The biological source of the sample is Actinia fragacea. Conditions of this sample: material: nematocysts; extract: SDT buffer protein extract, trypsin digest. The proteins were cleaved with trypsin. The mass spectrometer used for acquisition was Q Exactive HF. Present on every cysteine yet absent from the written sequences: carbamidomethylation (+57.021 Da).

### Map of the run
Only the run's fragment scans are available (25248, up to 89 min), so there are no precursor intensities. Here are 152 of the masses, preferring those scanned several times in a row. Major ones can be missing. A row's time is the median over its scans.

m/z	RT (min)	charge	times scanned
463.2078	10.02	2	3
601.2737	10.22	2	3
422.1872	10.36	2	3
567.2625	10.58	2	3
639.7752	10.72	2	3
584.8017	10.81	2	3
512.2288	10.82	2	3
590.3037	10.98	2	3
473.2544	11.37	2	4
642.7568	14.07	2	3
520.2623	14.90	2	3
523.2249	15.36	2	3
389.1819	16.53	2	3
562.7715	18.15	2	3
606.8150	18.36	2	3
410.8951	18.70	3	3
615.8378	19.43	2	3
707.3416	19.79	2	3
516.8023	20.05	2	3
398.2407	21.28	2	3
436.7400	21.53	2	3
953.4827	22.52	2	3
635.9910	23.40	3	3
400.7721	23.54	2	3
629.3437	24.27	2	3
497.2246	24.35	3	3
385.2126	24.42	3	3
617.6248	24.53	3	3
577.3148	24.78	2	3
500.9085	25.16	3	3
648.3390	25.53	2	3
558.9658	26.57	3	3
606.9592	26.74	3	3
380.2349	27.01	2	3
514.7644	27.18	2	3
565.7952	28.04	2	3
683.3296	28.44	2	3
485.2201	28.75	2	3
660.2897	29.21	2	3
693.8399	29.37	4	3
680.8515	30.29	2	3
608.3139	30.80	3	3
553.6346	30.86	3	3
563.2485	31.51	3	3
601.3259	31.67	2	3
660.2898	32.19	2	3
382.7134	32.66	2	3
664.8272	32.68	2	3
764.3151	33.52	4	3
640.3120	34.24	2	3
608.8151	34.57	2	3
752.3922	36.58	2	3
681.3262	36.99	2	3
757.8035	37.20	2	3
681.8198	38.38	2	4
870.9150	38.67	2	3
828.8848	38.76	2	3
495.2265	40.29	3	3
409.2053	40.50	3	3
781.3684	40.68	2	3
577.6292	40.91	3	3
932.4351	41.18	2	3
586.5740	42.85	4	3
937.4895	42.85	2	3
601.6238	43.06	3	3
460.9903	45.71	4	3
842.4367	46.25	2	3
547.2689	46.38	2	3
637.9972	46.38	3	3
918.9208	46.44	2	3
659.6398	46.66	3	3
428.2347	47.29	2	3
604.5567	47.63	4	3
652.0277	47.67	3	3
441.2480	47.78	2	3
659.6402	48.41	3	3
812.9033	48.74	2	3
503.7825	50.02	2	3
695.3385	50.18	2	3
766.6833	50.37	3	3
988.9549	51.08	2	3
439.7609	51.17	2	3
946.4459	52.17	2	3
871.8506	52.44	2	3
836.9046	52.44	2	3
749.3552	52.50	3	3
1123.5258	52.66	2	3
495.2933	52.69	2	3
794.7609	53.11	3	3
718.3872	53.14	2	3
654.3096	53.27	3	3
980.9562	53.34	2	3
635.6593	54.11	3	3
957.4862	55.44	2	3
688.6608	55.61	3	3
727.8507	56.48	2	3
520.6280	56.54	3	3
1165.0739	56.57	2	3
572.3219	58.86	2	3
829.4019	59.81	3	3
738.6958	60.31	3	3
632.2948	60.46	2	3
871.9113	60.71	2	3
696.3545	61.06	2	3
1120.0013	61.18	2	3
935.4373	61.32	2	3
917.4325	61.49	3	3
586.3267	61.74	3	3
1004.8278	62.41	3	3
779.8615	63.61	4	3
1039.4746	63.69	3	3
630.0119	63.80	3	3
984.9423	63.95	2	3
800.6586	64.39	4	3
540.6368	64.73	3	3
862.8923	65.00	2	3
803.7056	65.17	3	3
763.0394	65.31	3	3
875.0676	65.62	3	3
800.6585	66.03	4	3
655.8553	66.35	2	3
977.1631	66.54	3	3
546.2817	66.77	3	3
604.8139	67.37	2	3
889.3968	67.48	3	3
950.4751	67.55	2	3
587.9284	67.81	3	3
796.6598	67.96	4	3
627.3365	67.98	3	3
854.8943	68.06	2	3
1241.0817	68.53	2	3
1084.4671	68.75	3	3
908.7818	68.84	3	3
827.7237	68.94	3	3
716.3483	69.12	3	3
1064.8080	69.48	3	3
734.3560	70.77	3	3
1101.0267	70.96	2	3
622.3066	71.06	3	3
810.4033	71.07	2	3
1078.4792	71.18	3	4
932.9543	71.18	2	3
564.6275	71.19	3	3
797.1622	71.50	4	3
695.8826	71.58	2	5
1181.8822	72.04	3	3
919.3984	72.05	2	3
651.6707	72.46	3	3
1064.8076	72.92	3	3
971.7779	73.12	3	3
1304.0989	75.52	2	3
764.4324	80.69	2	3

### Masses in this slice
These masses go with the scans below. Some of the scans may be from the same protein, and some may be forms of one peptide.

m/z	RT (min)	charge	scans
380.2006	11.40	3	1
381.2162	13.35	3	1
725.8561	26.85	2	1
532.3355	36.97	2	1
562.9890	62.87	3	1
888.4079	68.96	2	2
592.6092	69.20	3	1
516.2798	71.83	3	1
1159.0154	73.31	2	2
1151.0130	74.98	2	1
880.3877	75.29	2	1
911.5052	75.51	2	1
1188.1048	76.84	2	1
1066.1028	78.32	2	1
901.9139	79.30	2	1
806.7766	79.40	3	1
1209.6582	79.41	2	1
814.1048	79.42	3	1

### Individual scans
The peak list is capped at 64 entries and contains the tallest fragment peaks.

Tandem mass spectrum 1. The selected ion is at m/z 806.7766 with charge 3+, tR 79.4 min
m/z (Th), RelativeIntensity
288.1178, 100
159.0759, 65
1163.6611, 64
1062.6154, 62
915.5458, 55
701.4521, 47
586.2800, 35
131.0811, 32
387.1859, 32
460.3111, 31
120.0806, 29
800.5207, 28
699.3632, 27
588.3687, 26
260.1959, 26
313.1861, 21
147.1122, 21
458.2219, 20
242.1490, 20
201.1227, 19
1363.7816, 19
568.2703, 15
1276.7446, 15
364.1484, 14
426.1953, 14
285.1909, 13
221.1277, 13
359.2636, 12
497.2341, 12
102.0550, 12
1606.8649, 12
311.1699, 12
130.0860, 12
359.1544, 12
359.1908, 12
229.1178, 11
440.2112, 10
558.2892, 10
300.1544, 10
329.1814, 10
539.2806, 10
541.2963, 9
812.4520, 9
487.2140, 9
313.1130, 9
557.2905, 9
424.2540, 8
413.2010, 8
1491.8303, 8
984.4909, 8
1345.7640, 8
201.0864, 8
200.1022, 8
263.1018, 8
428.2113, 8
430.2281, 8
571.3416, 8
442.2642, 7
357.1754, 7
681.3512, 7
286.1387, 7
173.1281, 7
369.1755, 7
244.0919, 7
Peaks accounted for: 147.11 [y1 +K]; 260.20 [y2 +L]; 359.26 [y3 +V]; 460.31 [y4 +T]; 588.37 [y5 +Q]; 701.45 [y6 +L]; 800.52 [y7 +V]; 915.55 [y8 +D]; 1062.62 [y9 +F]; 1163.66 [y10 +T]; 1276.74 [y11 +L]; 1363.78 [y12 +S]; 1491.83 [y14 +GA]; 1606.86 [y15 +D]; 159.08 [b2 +SA]; 288.12 [b3 +E]; 387.19 [b4 +V]; 458.22 [b5 +A]; 586.28 [b7 +GA]; 699.36 [b8 +I]; 812.45 [b9 +I]; 984.49 [b11 +DG]; 130.09 [y1-17]; 571.34 [y5-17]; 1345.76 [y12-18]; 369.18 [b4-18]; 440.21 [b5-18]; 497.23 [b6-18]; 568.27 [b7-18]; 681.35 [b8-18]; 131.08 [a2]; 359.19 [a4]; 430.23 [a5]; 558.29 [a7]; 173.13 [int SL-28]; 200.10 [int AGA]; 201.09 [int AE]; 201.12 [int SL]; 229.12 [int EV]; 242.15 [int LQ]; 244.09 [int DGA]; 263.10 [int FD]; 286.14 [int IDG]; 300.15 [int AEV]; 311.17 [int QTV-18]; 313.19 [int AGAI]; 329.18 [int QTV]; 357.18 [int EVAG]; 364.15 [int TFD]; 442.26 [int VLQT]; 102.06 [E immonium]; 120.08 [F immonium]
Potential peptides:
1) SAEVAGAIIDGASLTFDVLQTVLK | 0.99

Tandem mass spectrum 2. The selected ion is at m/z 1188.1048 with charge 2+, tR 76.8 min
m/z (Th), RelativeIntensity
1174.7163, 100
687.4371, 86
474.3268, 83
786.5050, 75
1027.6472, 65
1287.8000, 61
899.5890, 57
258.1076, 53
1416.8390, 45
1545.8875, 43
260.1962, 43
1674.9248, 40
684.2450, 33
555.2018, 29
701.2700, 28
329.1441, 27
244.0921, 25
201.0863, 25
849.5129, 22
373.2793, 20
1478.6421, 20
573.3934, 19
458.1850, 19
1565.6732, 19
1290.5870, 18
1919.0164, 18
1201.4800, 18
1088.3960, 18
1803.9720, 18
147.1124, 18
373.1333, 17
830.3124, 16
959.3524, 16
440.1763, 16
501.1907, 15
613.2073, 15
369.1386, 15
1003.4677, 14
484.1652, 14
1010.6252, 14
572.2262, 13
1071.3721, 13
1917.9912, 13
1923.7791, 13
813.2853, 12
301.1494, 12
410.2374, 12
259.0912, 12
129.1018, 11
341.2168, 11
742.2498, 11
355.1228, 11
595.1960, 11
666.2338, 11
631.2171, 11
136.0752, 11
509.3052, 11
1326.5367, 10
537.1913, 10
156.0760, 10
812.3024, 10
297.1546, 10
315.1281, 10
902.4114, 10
Peaks accounted for: no assignments
Potential peptides: no peptide assigned

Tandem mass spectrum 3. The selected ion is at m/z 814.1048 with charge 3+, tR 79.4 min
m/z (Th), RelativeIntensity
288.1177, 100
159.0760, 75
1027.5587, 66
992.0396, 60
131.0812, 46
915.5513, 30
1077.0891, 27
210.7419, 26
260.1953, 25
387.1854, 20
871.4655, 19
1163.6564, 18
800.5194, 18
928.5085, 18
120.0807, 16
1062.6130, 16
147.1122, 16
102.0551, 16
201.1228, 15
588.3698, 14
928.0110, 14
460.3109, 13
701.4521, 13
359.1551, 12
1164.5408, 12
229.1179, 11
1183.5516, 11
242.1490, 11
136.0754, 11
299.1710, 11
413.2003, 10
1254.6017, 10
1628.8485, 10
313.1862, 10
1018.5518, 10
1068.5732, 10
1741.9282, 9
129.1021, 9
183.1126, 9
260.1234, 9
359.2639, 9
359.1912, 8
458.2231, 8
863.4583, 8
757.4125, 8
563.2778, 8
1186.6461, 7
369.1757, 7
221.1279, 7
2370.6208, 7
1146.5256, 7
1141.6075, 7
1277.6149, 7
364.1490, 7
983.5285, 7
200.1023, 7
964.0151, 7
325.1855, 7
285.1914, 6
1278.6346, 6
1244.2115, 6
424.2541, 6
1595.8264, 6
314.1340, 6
Relative to scan 1, the neutral mass is about 21.98 Da heavier. The peaks in common include scan 1's y3, y4, y5, y6, y7, y8, y9 and y10. Shifted by that mass: that scan's y15 to 1628.85.
Peaks accounted for: 147.11 [y1 +K]; 260.20 [y2 +L]; 359.26 [y3 +V]; 460.31 [y4 +T]; 588.37 [y5 +Q]; 701.45 [y6 +L]; 800.52 [y7 +V]; 915.55 [y8 +D]; 1062.61 [y9 +F]; 1163.66 [y10 +T]; 1628.85 [y15]; 1741.93 [y16 +I]; 871.47 [y16^2+]; 928.01 [y17^2+ +I]; 992.04 [y19^2+ +GA]; 1027.56 [y20^2+ +A]; 1077.09 [y21^2+ +V]; 1141.61 [y22^2+ +E]; 159.08 [b2 +SA]; 288.12 [b3 +E]; 387.19 [b4 +V]; 458.22 [b5 +A]; 1164.54 [b13]; 129.10 [y1-18]; 983.53 [y19-17^2+]; 1018.55 [y20-18^2+]; 1068.57 [y21-17^2+]; 369.18 [b4-18]; 1146.53 [b13-18]; 131.08 [a2]; 260.12 [a3]; 359.19 [a4]; 183.11 [int SL-18]; 200.10 [int AGA]; 201.12 [int SL]; 229.12 [int EV]; 242.15 [int LQ]; 299.17 [int VAGA]; 313.19 [int AGAI]; 364.15 [int TFD]; 102.06 [E immonium]; 120.08 [F immonium]; 928.51 [y17^2+ isotope]
Potential peptides:
1) SAEVAGAIIDGASLTFDVLQTVLK, carrying a sodium ion in place of a proton (+21.982 Da) at an undetermined site | 0.90

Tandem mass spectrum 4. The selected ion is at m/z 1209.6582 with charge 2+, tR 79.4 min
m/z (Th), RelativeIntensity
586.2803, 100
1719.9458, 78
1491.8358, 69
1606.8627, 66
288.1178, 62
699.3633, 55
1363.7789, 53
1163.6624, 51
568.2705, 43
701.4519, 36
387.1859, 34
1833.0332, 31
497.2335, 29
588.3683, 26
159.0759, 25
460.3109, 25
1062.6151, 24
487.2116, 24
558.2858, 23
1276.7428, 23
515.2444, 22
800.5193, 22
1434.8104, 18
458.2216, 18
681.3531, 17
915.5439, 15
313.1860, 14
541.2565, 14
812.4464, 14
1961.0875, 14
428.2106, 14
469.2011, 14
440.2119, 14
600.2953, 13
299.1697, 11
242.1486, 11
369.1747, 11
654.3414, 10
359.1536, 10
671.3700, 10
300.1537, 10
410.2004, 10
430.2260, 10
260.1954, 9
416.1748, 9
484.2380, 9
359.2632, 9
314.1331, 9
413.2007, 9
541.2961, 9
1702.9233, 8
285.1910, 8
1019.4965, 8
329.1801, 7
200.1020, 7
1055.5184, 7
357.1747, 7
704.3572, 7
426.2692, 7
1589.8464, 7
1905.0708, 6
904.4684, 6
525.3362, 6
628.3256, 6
The same neutral mass as scan 1, at another charge and at about the same time. Shared peaks include scan 1's y7, y8, y9, y10, y11, y12, y14 and y15.
Peaks accounted for: 260.20 [y2 +LK]; 359.26 [y3 +V]; 460.31 [y4 +T]; 588.37 [y5 +Q]; 701.45 [y6 +L]; 800.52 [y7 +V]; 915.54 [y8 +D]; 1062.62 [y9 +F]; 1163.66 [y10 +T]; 1276.74 [y11 +L]; 1363.78 [y12 +S]; 1434.81 [y13 +A]; 1491.84 [y14 +G]; 1606.86 [y15 +D]; 1719.95 [y16 +I]; 1833.03 [y17 +I]; 1961.09 [y19 +GA]; 159.08 [b2 +SA]; 288.12 [b3 +E]; 387.19 [b4 +V]; 458.22 [b5 +A]; 515.24 [b6 +G]; 586.28 [b7 +A]; 699.36 [b8 +I]; 812.45 [b9 +I]; 1589.85 [y15-17]; 1702.92 [y16-17]; 369.17 [b4-18]; 440.21 [b5-18]; 497.23 [b6-18]; 568.27 [b7-18]; 681.35 [b8-18]; 430.23 [a5]; 558.29 [a7]; 671.37 [a8]; 200.10 [int AGA]; 242.15 [int LQ]; 299.17 [int VAGA]; 300.15 [int AEV]; 313.19 [int AGAI]; 329.18 [int QTV]; 357.17 [int EVAG]
Potential peptides:
1) SAEVAGAIIDGASLTFDVLQTVLK | 0.99

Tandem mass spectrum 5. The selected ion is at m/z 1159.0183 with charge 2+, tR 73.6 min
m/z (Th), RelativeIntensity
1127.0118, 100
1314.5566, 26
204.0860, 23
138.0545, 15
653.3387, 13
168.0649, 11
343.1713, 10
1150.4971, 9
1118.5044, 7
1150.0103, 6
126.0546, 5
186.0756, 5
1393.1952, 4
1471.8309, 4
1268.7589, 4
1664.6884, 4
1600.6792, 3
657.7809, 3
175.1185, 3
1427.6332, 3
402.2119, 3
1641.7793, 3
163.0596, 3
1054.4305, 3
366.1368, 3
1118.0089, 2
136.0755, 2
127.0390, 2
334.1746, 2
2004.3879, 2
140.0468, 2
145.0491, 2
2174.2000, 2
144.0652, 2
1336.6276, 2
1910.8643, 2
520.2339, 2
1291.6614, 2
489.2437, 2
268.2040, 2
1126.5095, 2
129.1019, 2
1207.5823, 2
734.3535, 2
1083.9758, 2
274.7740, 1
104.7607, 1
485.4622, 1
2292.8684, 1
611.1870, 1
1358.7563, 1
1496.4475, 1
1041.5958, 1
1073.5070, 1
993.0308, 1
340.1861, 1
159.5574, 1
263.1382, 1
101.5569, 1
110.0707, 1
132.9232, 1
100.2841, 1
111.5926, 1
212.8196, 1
Peaks accounted for: 175.12 [y1 +R]; 653.34 [y5]; 1207.58 [y9]; 1336.63 [y10 +E]; 343.17 [b3 +RAD]; 1664.69 [b13]; 402.21 [y3-17]; 489.24 [y4-17]; 1910.86 [y15-64]; 1600.68 [b13-64]; 1127.01 [p-64^2+]; 1150.01 [p-18^2+]; 1150.50 [p-17^2+]; 136.08 [Y immonium]
Potential peptides:
1) RADQAM(ox)YEELYYDFSPFR | 0.90

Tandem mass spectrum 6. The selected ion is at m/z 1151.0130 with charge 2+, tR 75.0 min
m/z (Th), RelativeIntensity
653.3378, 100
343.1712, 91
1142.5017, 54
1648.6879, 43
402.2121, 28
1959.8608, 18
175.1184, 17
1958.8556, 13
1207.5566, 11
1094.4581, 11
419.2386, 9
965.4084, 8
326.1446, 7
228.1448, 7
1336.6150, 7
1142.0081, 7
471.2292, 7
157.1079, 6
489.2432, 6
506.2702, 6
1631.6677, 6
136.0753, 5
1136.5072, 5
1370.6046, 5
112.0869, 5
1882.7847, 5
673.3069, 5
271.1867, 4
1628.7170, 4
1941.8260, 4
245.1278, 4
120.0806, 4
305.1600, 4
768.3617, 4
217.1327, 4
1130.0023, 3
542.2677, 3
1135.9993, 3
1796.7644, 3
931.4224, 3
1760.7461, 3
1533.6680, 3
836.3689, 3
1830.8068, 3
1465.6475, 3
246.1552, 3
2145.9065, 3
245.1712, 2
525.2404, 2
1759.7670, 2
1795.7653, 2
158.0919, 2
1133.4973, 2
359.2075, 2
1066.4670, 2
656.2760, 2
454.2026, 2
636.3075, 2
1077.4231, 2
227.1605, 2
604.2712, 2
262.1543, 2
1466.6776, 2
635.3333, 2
Relative to scan 5, the neutral mass is about 16.01 Da lighter. Shared peaks include that scan's b3, y1, y5 and y10. Shifted by that mass: scan 5's b13 to 1648.69.
Peaks accounted for: 175.12 [y1 +R]; 419.24 [y3 +PF]; 506.27 [y4 +S]; 653.34 [y5 +F]; 768.36 [y6 +D]; 931.42 [y7 +Y]; 1336.62 [y10 +ELY]; 1465.65 [y11 +E]; 1628.72 [y12 +Y]; 1759.77 [y13 +M]; 1830.81 [y14 +A]; 1958.86 [y15 +Q]; 228.14 [b2 +RA]; 343.17 [b3 +D]; 471.23 [b4 +Q]; 542.27 [b5 +A]; 673.31 [b6 +M]; 836.37 [b7 +Y]; 965.41 [b8 +E]; 1094.46 [b9 +E]; 604.27 [b10^2+ +L]; 1370.60 [b11 +Y]; 1533.67 [b12 +Y]; 1648.69 [b13 +D]; 1795.77 [b14 +F]; 1882.78 [b15 +S]; 157.11 [y1-18]; 158.09 [y1-17]; 305.16 [y2-17]; 402.21 [y3-17]; 489.24 [y4-17]; 635.33 [y5-18]; 636.31 [y5-17]; 1941.83 [y15-17]; 326.14 [b3-17]; 454.20 [b4-17]; 525.24 [b5-17]; 656.28 [b6-17]; 1077.42 [b9-17]; 1631.67 [b13-17]; 1142.01 [p-18^2+]; 1142.50 [p-17^2+]; 217.13 [int PF-28]; 245.13 [int PF]; 112.09 [R-17 immonium]; 120.08 [F immonium]; 136.08 [Y immonium]; 1796.76 [b14 isotope]; 1959.86 [y15 isotope]
Potential peptides:
1) RADQAMYEELYYDFSPFR | 0.99

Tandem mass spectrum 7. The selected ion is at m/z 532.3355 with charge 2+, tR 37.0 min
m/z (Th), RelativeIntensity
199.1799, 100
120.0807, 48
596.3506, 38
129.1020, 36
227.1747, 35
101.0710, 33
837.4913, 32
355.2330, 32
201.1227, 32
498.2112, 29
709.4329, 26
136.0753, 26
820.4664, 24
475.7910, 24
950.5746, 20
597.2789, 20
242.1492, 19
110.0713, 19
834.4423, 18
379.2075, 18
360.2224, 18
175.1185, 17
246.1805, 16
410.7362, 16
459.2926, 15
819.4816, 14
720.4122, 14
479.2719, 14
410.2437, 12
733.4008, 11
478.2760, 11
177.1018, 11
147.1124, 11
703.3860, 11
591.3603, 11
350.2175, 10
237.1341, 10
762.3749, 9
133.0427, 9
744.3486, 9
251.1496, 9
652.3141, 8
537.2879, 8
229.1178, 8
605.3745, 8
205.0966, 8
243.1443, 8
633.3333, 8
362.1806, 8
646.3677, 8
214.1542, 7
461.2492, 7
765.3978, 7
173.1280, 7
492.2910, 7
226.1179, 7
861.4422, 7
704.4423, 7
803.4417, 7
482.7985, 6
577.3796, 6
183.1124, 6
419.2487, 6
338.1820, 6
Peaks accounted for: 246.18 [y2 +KV]; 360.22 [y3 +N]; 459.29 [y4 +V]; 596.35 [y5 +H]; 709.43 [y6 +I]; 837.49 [y7 +Q]; 419.25 [y7^2+]; 950.57 [y8 +L]; 475.79 [y8^2+]; 227.17 [b2 +IL]; 355.23 [b3 +Q]; 605.37 [b5 +IH]; 704.44 [b6 +V]; 820.47 [y7-17]; 410.74 [y7-17^2+]; 199.18 [a2]; 577.38 [a5]; 214.15 [int LQ-28]; 237.13 [int HV]; 242.15 [int LQ]; 243.14 [int NK]; 251.15 [int IH]; 350.22 [int IHV]; 379.21 [int QIH]; 478.28 [int QIHV]; 479.27 [int HVNK]; 492.29 [int LQIH]; 101.07 [Q immonium]; 110.07 [H immonium]
Potential peptides:
1) ILQIHVNKV | 0.99

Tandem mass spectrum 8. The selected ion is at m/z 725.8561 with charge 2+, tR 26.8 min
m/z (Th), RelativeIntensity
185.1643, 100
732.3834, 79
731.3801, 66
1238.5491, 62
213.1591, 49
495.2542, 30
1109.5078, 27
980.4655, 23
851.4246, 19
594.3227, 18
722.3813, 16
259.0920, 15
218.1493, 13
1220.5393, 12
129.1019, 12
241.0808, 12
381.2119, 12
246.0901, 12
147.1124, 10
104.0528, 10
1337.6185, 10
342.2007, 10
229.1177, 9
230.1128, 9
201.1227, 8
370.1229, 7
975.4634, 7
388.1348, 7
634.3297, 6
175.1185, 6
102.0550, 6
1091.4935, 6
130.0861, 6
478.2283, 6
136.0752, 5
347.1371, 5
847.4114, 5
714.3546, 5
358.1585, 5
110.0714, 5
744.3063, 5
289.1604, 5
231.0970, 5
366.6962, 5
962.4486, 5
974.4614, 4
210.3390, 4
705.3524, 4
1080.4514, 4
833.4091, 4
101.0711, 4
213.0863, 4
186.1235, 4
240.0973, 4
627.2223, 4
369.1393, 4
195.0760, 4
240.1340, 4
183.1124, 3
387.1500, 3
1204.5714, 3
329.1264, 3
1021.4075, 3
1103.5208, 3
Peaks accounted for: 147.11 [y1 +K]; 218.15 [y2 +A]; 381.21 [y3 +Y]; 495.25 [y4 +N]; 594.32 [y5 +V]; 722.38 [y6 +Q]; 851.42 [y7 +E]; 980.47 [y8 +E]; 1109.51 [y9 +E]; 1238.55 [y10 +E]; 1337.62 [y11 +V]; 213.16 [b2 +IV]; 342.20 [b3 +E]; 129.10 [y1-18]; 130.09 [y1-17]; 201.12 [y2-17]; 478.23 [y4-17]; 705.35 [y6-17]; 833.41 [y7-18]; 962.45 [y8-18]; 1091.49 [y9-18]; 1220.54 [y10-18]; 185.16 [a2]; 229.12 [int VE]; 231.10 [int EE-28]; 241.08 [int EE-18]; 259.09 [int EE]; 358.16 [int VEE]; 369.14 [int EEQ-18]; 370.12 [int EEE-18]; 387.15 [int EEQ]; 388.13 [int EEE]; 101.07 [Q immonium]; 102.06 [E immonium]; 136.08 [Y immonium]
Potential peptides:
1) IVEEEEQVNYAK | 0.99
Apparently also in the isolation window: MNTQQDPPTFNR, charge 2, m/z 724.84; its peaks: 175.12 [y1]; 246.09 [b2]; 289.16 [y2]; 347.14 [b3]; 634.33 [y5]; 731.38 [y6]; 974.46 [y8]

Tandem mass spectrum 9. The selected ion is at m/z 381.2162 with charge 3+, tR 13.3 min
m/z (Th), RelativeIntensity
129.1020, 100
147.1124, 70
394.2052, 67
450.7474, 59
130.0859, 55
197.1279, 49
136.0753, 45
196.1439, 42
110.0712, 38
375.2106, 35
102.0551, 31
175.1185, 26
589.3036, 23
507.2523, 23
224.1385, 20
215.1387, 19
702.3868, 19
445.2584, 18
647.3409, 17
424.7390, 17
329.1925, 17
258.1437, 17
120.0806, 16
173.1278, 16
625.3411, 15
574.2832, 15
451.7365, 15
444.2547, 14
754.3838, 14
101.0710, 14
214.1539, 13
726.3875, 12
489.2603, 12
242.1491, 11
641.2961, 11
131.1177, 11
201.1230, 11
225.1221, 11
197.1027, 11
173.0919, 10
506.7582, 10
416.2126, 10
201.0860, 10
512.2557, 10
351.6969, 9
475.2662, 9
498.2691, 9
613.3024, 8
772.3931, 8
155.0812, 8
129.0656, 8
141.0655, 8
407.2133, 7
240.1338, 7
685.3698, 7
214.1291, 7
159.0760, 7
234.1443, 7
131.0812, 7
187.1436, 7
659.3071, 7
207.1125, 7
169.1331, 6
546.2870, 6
Peaks accounted for: 147.11 [y1 +K]; 574.28 [y5]; 394.21 [y7^2+ +GR]; 450.75 [y8^2+ +L]; 242.15 [b2 +QL]; 498.27 [b9^2+]; 129.10 [y1-18]; 130.09 [y1-17]; 258.14 [y2-18]; 224.14 [b2-18]; 225.12 [b2-17]; 424.74 [b8-18^2+]; 489.26 [b9-18^2+]; 101.07 [a1]; 214.15 [a2]; 375.21 [p-18^3+]; 102.06 [E immonium]
Potential peptides:
1) QLLGRPSNEK | 0.90

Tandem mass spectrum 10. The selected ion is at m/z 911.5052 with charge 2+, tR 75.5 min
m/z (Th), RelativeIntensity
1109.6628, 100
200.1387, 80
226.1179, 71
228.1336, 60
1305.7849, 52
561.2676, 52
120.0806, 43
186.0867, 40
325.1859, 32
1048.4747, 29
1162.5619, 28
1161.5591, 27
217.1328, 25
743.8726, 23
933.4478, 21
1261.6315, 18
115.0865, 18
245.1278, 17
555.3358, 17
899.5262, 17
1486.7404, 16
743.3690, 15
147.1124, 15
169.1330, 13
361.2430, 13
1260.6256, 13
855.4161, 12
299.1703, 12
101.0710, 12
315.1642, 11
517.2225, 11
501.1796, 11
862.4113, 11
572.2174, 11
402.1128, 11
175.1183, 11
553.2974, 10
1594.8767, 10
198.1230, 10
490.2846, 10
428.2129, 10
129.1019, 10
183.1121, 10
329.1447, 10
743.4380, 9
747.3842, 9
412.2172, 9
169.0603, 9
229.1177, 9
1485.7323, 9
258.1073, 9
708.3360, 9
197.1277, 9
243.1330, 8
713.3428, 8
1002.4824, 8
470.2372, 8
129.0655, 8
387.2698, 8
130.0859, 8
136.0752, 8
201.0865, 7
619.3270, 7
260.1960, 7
Peaks accounted for: 175.12 [y1 +R]; 387.27 [y3 +IV]; 743.44 [y6 +IQD]; 899.53 [y8 +GV]; 1109.66 [y10 +PL]; 555.34 [y10^2+]; 1305.78 [y12 +PV]; 1594.88 [y15 +SSD]; 228.13 [b2 +NI]; 315.16 [b3 +S]; 517.22 [b5 +SD]; 713.34 [b7 +PV]; 200.14 [a2]; 101.07 [Q immonium]
Potential peptides:
1) NISSDPVPLGVIQDIVR | 0.99

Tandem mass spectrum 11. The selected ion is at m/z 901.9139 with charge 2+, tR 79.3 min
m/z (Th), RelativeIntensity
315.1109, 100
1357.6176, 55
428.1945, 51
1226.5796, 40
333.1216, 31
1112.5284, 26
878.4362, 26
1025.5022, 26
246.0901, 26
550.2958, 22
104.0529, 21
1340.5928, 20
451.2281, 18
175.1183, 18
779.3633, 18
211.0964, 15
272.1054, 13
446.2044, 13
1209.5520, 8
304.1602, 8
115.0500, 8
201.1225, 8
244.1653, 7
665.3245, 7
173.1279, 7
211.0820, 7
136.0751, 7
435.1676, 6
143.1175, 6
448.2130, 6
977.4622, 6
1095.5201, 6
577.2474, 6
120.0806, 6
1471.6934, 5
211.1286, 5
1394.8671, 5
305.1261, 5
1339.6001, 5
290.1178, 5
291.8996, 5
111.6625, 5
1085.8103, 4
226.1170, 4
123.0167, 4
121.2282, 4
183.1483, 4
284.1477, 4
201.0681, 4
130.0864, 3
Peaks accounted for: 175.12 [y1 +R]; 304.16 [y2 +E]; 451.23 [y3 +F]; 550.30 [y4 +V]; 665.32 [y5 +D]; 779.36 [y6 +N]; 878.44 [y7 +V]; 1025.50 [y8 +F]; 1112.53 [y9 +S]; 1226.58 [y10 +N]; 1357.62 [y11 +M]; 115.05 [b1 +(carb)-A]; 246.09 [b2 +M]; 333.12 [b3 +S]; 446.20 [b4 +I]; 577.25 [b5 +M]; 1209.55 [y10-17]; 1339.60 [y11-18]; 1340.59 [y11-17]; 315.11 [b3-18]; 428.19 [b4-18]; 305.13 [a3]; 173.13 [int SI-28]; 201.12 [int SI]; 104.05 [M immonium]; 120.08 [F immonium]
Potential peptides:
1) (carb)-AMSIMNSFVNDVFER | 0.90

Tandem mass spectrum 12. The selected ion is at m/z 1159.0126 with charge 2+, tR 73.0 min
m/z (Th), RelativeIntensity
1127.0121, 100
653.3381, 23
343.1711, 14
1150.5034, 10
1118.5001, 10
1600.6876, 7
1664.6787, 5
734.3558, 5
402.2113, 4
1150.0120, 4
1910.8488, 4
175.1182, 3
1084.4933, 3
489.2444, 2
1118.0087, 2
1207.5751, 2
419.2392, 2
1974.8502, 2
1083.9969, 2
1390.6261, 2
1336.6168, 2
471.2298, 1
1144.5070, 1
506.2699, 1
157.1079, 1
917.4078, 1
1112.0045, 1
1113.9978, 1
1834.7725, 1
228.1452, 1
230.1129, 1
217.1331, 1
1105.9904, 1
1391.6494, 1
The same precursor as scan 5. The peaks in common include that scan's b3, b13, y1, y5, y9 and y10.
Peaks accounted for: 175.12 [y1 +R]; 419.24 [y3 +PF]; 506.27 [y4 +S]; 653.34 [y5 +F]; 1207.58 [y9]; 1336.62 [y10 +E]; 1974.85 [y15]; 228.15 [b2 +RA]; 343.17 [b3 +D]; 471.23 [b4 +Q]; 1664.68 [b13]; 157.11 [y1-18]; 402.21 [y3-17]; 489.24 [y4-17]; 1910.85 [y15-64]; 917.41 [b8-64]; 1600.69 [b13-64]; 1127.01 [p-64^2+]; 1150.01 [p-18^2+]; 1150.50 [p-17^2+]
Potential peptides:
1) RADQAM(ox)YEELYYDFSPFR | 0.99

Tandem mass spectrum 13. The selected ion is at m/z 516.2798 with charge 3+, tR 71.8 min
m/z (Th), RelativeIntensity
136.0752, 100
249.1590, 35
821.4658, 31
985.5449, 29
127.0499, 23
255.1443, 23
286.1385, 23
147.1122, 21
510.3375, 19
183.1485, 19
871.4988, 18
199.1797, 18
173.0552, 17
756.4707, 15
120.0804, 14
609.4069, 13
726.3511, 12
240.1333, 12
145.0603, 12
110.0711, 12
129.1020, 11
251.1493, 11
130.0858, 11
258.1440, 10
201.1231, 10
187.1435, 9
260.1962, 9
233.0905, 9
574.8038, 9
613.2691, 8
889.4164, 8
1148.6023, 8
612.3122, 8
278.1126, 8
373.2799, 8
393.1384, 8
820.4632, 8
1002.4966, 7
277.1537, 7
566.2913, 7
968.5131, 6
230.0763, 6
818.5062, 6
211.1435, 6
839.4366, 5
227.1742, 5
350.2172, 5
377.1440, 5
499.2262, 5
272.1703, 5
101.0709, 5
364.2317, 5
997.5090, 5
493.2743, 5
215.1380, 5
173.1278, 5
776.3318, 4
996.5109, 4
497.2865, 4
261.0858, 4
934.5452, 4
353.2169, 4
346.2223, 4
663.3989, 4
Peaks accounted for: 147.11 [y1 +K]; 260.20 [y2 +I]; 373.28 [y3 +L]; 187.14 [y3^2+]; 510.34 [y4 +H]; 609.41 [y5 +V]; 756.47 [y6 +F]; 871.50 [y7 +D]; 985.54 [y8 +N]; 493.27 [y8^2+]; 1148.60 [y9 +Y]; 574.80 [y9^2+]; 173.06 [b2 +GD]; 286.14 [b3 +I]; 129.10 [y1-18]; 130.09 [y1-17]; 968.51 [y8-17]; 566.29 [y9-17^2+]; 145.06 [a2]; 258.14 [a3]; 199.18 [int IL-28]; 227.17 [int IL]; 230.08 [int ND]; 249.16 [int LY-28]; 251.15 [int HL]; 277.15 [int LY]; 278.11 [int YN]; 350.22 [int VHL]; 364.23 [int HLI]; 377.14 [int NDF]; 393.14 [int YND]; 497.29 [int FVHL]; 499.23 [int DFVH]; 110.07 [H immonium]; 120.08 [F immonium]; 136.08 [Y immonium]
Potential peptides:
1) GDILYNDFVHLIK | 0.99

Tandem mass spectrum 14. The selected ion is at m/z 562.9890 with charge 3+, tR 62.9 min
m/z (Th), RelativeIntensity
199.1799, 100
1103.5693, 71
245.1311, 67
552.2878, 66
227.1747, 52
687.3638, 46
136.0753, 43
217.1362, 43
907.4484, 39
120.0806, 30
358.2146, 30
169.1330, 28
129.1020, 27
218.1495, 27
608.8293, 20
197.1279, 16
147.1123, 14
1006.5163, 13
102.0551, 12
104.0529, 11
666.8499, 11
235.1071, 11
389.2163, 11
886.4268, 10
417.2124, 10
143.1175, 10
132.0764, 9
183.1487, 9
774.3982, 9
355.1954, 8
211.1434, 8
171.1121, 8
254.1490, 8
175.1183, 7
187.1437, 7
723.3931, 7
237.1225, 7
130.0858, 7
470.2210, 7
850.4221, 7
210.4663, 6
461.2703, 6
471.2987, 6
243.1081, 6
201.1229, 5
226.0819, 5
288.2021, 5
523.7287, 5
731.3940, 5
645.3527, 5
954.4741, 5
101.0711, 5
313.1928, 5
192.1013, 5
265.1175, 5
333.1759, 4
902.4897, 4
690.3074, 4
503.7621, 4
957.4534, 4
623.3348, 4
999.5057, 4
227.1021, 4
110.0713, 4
Peaks accounted for: 147.11 [y1 +K]; 218.15 [y2 +A]; 333.18 [y3 +D]; 461.27 [y4 +K]; 687.36 [y6 +PE]; 850.42 [y7 +Y]; 907.45 [y8 +G]; 1006.52 [y9 +V]; 503.76 [y9^2+]; 1103.57 [y10 +P]; 552.29 [y10^2+]; 608.83 [y11^2+ +L]; 227.17 [b2 +LL]; 358.21 [b3 +M]; 471.30 [b4 +L]; 129.10 [y1-18]; 130.09 [y1-17]; 201.12 [y2-17]; 199.18 [a2]; 169.13 [int PV-28]; 183.15 [int LP-28]; 197.13 [int PV]; 211.14 [int LP]; 217.14 [int LM-28]; 227.10 [int PE]; 245.13 [int LM]; 254.15 [int PVG]; 355.20 [int PEK]; 417.21 [int PVGY]; 470.22 [int PEKD]; 102.06 [E immonium]; 104.05 [M immonium]; 136.08 [Y immonium]
Potential peptides:
1) LLMLLPVGYPEKDAK | 0.99

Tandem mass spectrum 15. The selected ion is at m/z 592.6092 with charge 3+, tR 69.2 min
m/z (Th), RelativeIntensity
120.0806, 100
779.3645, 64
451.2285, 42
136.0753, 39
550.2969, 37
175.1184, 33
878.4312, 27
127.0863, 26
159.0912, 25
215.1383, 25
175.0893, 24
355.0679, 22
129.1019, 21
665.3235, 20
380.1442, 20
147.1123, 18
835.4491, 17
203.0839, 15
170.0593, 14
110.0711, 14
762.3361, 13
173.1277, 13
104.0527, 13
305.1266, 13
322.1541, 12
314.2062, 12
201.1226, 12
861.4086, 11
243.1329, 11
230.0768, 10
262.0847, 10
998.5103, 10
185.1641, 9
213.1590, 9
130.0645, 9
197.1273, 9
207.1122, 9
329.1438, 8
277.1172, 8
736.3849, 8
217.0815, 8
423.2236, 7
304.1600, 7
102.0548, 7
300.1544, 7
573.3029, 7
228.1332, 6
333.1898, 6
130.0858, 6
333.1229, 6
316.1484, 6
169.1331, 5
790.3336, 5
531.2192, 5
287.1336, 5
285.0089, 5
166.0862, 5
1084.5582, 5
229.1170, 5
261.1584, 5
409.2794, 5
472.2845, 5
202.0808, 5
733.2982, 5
Relative to scan 11, this peptide measures about 27.01 Da lighter. Recurring here: that scan's y1, y2, y3, y4, y5, y6 and y7.
Peaks accounted for: 175.12 [y1 +R]; 304.16 [y2 +E]; 451.23 [y3 +F]; 550.30 [y4 +V]; 665.32 [y5 +D]; 779.36 [y6 +N]; 878.43 [y7 +V]; 203.08 [b2 +AM]; 287.13 [y2-17]; 762.34 [y6-17]; 861.41 [y7-17]; 733.30 [b7-18]; 175.09 [a2]; 173.13 [int SI-28]; 201.12 [int SI]; 202.08 [int NS]; 230.08 [int ND]; 262.08 [int M(ox)N]; 277.12 [int FE]; 329.14 [int VND]; 102.05 [E immonium]; 104.05 [M immonium]; 120.08 [F immonium]
Potential peptides:
1) AMSIM(ox)NSFVNDVFER | 0.98

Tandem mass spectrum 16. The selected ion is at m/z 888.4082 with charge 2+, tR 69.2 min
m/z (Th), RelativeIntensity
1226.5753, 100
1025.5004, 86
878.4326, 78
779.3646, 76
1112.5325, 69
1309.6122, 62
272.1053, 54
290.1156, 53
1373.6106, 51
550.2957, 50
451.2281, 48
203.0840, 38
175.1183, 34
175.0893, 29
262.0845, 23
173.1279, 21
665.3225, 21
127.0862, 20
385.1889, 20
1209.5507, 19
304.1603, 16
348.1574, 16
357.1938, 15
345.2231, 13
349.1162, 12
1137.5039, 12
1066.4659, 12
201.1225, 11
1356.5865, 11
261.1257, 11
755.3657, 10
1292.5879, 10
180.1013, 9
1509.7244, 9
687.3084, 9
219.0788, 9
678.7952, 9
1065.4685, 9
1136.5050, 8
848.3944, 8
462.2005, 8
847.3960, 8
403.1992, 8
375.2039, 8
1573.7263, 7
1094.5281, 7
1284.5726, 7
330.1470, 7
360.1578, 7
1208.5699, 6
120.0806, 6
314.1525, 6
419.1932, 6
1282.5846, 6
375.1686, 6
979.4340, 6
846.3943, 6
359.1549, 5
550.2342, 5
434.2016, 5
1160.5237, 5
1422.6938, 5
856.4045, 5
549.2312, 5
The same neutral mass as scan 15, in a different charge state and at about the same time. The peaks in common include scan 15's b2, y1, y2, y3, y4, y5, y6 and y7.
Peaks accounted for: 175.12 [y1 +R]; 304.16 [y2 +E]; 451.23 [y3 +F]; 550.30 [y4 +V]; 665.32 [y5 +D]; 779.36 [y6 +N]; 878.43 [y7 +V]; 1025.50 [y8 +F]; 1112.53 [y9 +S]; 1226.58 [y10 +N]; 1373.61 [y11 +M(ox)]; 687.31 [y11^2+]; 1573.73 [y13 +SI]; 203.08 [b2 +AM]; 290.12 [b3 +S]; 403.20 [b4 +I]; 550.23 [b5 +M(ox)]; 434.20 [y3-17]; 1094.53 [y9-18]; 1208.57 [y10-18]; 1209.55 [y10-17]; 1309.61 [y11-64]; 1356.59 [y11-17]; 678.80 [y11-17^2+]; 1422.69 [y12-64]; 1509.72 [y13-64]; 272.11 [b3-18]; 385.19 [b4-18]; 979.43 [b9-18]; 175.09 [a2]; 375.20 [a4]; 856.40 [p-64^2+]; 173.13 [int SI-28]; 201.12 [int SI]; 219.08 [int MS]; 261.13 [int IM(ox)]; 262.08 [int M(ox)N]; 330.15 [int SIM(ox)-18]; 348.16 [int SIM(ox)]; 349.12 [int M(ox)NS]; 375.17 [int IM(ox)N]; 462.20 [int SIM(ox)N]; 120.08 [F immonium]
Potential peptides:
1) AMSIM(ox)NSFVNDVFER | 0.99

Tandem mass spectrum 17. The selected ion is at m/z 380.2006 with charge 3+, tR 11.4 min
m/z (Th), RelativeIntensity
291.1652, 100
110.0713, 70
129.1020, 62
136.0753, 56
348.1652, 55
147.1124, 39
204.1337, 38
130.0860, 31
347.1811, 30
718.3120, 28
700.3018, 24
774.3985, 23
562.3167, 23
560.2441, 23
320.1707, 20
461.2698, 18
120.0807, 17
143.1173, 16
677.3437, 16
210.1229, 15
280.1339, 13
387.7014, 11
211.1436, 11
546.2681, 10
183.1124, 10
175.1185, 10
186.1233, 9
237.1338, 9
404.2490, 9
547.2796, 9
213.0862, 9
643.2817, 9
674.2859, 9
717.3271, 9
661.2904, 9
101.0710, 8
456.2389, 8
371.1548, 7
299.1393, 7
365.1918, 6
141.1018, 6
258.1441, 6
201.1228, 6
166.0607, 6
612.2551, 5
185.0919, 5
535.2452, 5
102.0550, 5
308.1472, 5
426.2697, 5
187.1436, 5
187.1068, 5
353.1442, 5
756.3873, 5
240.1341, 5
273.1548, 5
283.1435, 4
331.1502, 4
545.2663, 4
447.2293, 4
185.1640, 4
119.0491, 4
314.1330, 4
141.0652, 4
Peaks accounted for: 147.11 [y1 +K]; 204.13 [y2 +G]; 291.17 [y3 +S]; 404.25 [y4 +I]; 461.27 [y5 +G]; 562.32 [y6 +T]; 677.34 [y7 +D]; 774.40 [y8 +P]; 387.70 [y8^2+]; 365.19 [b3 +QVH]; 129.10 [y1-18]; 130.09 [y1-17]; 186.12 [y2-18]; 187.11 [y2-17]; 273.15 [y3-18]; 756.39 [y8-18]; 447.23 [y9-18^2+]; 210.12 [b2-18]; 347.18 [b3-18]; 348.17 [b3-17]; 560.24 [b5-17]; 280.13 [b5-18^2+]; 661.29 [b6-17]; 331.15 [b6-17^2+]; 717.33 [b7-18]; 718.31 [b7-17]; 101.07 [a1]; 183.11 [int IS-18]; 185.09 [int PD-28]; 201.12 [int IS]; 213.09 [int PD]; 237.13 [int VH]; 240.13 [int GIS-18]; 258.14 [int GIS]; 314.13 [int PDT]; 371.15 [int PDTG]; 110.07 [H immonium]
Potential peptides:
1) QVHPDTGISGK | 0.99

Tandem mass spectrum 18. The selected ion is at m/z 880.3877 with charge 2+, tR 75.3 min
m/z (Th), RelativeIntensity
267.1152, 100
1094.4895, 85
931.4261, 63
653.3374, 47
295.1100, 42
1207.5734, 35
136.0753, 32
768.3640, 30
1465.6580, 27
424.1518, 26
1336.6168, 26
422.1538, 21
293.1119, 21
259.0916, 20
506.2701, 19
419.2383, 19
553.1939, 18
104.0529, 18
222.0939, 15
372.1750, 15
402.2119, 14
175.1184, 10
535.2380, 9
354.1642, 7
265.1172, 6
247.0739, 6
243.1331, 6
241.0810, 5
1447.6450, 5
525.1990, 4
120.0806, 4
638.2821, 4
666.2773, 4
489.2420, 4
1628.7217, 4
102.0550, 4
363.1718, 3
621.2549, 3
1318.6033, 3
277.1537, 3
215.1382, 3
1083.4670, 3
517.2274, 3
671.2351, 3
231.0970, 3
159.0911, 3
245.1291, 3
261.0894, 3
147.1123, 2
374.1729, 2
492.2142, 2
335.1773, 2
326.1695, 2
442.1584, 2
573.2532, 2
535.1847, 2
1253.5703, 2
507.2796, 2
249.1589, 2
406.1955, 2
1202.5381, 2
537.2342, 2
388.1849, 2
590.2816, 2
Compared with scan 6, the neutral mass is about 541.25 Da lighter. The peaks in common include scan 6's y3, y4, y5, y6, y7, y10, y11 and y12. Shifted by that mass: that scan's b7 to 295.11 (b2 here), b8 to 424.15 (b3 here), b9 to 553.19 (b4 here).
Peaks accounted for: 175.12 [y1 +R]; 419.24 [y3 +PF]; 506.27 [y4 +S]; 653.34 [y5 +F]; 768.36 [y6 +D]; 931.43 [y7 +Y]; 1094.49 [y8 +Y]; 1207.57 [y9 +L]; 1336.62 [y10 +E]; 1465.66 [y11 +E]; 1628.72 [y12 +Y]; 295.11 [b2 +MY]; 424.15 [b3 +E]; 553.19 [b4 +E]; 666.28 [b5 +L]; 402.21 [y3-17]; 489.24 [y4-17]; 1318.60 [y10-18]; 1447.65 [y11-18]; 535.18 [b4-18]; 267.12 [a2]; 525.20 [a4]; 638.28 [a5]; 215.14 [int EL-28]; 231.10 [int EE-28]; 241.08 [int EE-18]; 243.13 [int EL]; 245.13 [int PF]; 249.16 [int LY-28]; 259.09 [int EE]; 265.12 [int YE-28]; 277.15 [int LY]; 293.11 [int YE]; 354.16 [int EEL-18]; 372.18 [int EEL]; 388.18 [int ELY-18]; 406.20 [int ELY]; 422.15 [int YEE]; 442.16 [int YYD]; 535.24 [int YEEL]; 102.06 [E immonium]; 104.05 [M immonium]; 120.08 [F immonium]; 136.08 [Y immonium]
Potential peptides:
1) MYEELYYDFSPFR | 0.99

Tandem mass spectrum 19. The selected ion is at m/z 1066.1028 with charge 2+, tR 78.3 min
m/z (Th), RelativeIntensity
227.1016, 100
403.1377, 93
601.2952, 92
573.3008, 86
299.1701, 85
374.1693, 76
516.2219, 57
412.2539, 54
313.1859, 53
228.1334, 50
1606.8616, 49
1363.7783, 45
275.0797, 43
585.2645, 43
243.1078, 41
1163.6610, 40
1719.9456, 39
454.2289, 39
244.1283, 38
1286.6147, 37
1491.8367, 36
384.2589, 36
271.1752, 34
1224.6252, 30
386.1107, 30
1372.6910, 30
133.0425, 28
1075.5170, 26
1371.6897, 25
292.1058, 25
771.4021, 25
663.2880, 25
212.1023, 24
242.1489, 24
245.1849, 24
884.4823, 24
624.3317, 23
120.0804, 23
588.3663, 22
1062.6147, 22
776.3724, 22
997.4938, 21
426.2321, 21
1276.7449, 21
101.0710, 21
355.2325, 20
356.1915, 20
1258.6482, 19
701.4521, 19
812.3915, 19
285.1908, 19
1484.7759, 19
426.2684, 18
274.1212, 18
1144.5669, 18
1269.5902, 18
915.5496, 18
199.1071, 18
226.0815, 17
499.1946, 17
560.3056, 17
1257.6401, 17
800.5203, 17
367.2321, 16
Relative to scan 4, the neutral mass is about 287.11 Da lighter. The peaks in common include scan 4's y8, y9, y10, y11, y12, y14, y15 and y16. Shifted by that mass: that scan's b6 to 228.13 (b3 here), b7 to 299.17 (b4 here), b8 to 412.25 (b5 here).
Peaks accounted for: 588.37 [y5]; 701.45 [y6 +L]; 800.52 [y7 +V]; 915.55 [y8 +D]; 1062.61 [y9 +F]; 1163.66 [y10 +T]; 1276.74 [y11 +L]; 1363.78 [y12 +S]; 1491.84 [y14 +GA]; 1606.86 [y15 +D]; 1719.95 [y16 +I]; 228.13 [b3 +VAG]; 299.17 [b4 +A]; 412.25 [b5 +I]; 271.18 [a4]; 384.26 [a5]; 242.15 [int GAI]; 313.19 [int AGAI]; 355.23 [int GAII]; 101.07 [Q immonium]; 120.08 [F immonium]
Potential peptides:
1) VAGAIIDGASLTFDVLQTVLK | 0.99

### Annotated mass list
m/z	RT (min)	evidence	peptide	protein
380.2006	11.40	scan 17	QVHPDTGISGK	a variant or close relative of Histone H4 (A0A6P8H706)
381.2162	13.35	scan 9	QLLGRPSNEK	Iodotyrosine deiodinase (A0A6P8IN43)
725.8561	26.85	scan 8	IVEEEEQVNYAK	Iodotyrosine deiodinase (A0A6P8IN43)
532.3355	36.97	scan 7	ILQIHVNKV	DELTA-actitoxin-Afr1c (A0A515MEN7)
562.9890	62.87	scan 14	LLMLLPVGYPEKDAK	Iodotyrosine deiodinase (A0A6P8IN43)
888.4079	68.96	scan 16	AMSIM(ox)NSFVNDVFER	Histone H4 (A0A6P8H706)
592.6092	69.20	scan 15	AMSIM(ox)NSFVNDVFER	Histone H4 (A0A6P8H706)
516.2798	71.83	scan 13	GDILYNDFVHLIK	Myosin regulatory light polypeptide 9-like (A0A6P8H882)
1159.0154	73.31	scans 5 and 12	RADQAM(ox)YEELYYDFSPFR	DELTA-actitoxin-Afr1c (A0A515MEN7)
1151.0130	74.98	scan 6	RADQAMYEELYYDFSPFR	DELTA-actitoxin-Afr1c (A0A515MEN7)
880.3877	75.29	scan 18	MYEELYYDFSPFR	DELTA-actitoxin-Afr1c (A0A515MEN7)
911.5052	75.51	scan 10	NISSDPVPLGVIQDIVR	Iodotyrosine deiodinase (A0A6P8IN43)
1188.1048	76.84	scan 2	no label	-
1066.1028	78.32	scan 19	VAGAIIDGASLTFDVLQTVLK	DELTA-actitoxin-Afr1c (A0A515MEN7)
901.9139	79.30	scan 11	(carb)-AMSIMNSFVNDVFER	Histone H4 (A0A6P8H706)
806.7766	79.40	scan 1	SAEVAGAIIDGASLTFDVLQTVLK	DELTA-actitoxin-Afr1c (A0A515MEN7)
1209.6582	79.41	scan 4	SAEVAGAIIDGASLTFDVLQTVLK	DELTA-actitoxin-Afr1c (A0A515MEN7)
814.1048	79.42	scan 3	SAEVAGAIIDGASLTFDVLQTVLK + a sodium ion in place of a proton (+21.982 Da) (site open)	DELTA-actitoxin-Afr1c (A0A515MEN7)

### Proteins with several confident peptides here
- Scans 1, 3, 4, 5, 6, 7, 12, 18 and 19: 5 peptides of DELTA-actitoxin-Afr1c (A0A515MEN7, Actinia fragacea). These scans cover residues 1-24, 127-144 and 171-179 of its 179 residues.
- Scans 8, 9, 10 and 14: 4 peptides of Iodotyrosine deiodinase (LOC116302595, A0A6P8IN43, Actinia tenebrosa). These scans cover residues 103-119, 150-161 and 247-271 of its 287 residues.
- Scans 11, 15, 16 and 17: 2 peptides of Histone H4 (LOC116289407, A0A6P8H706, Actinia tenebrosa) or of its close relatives.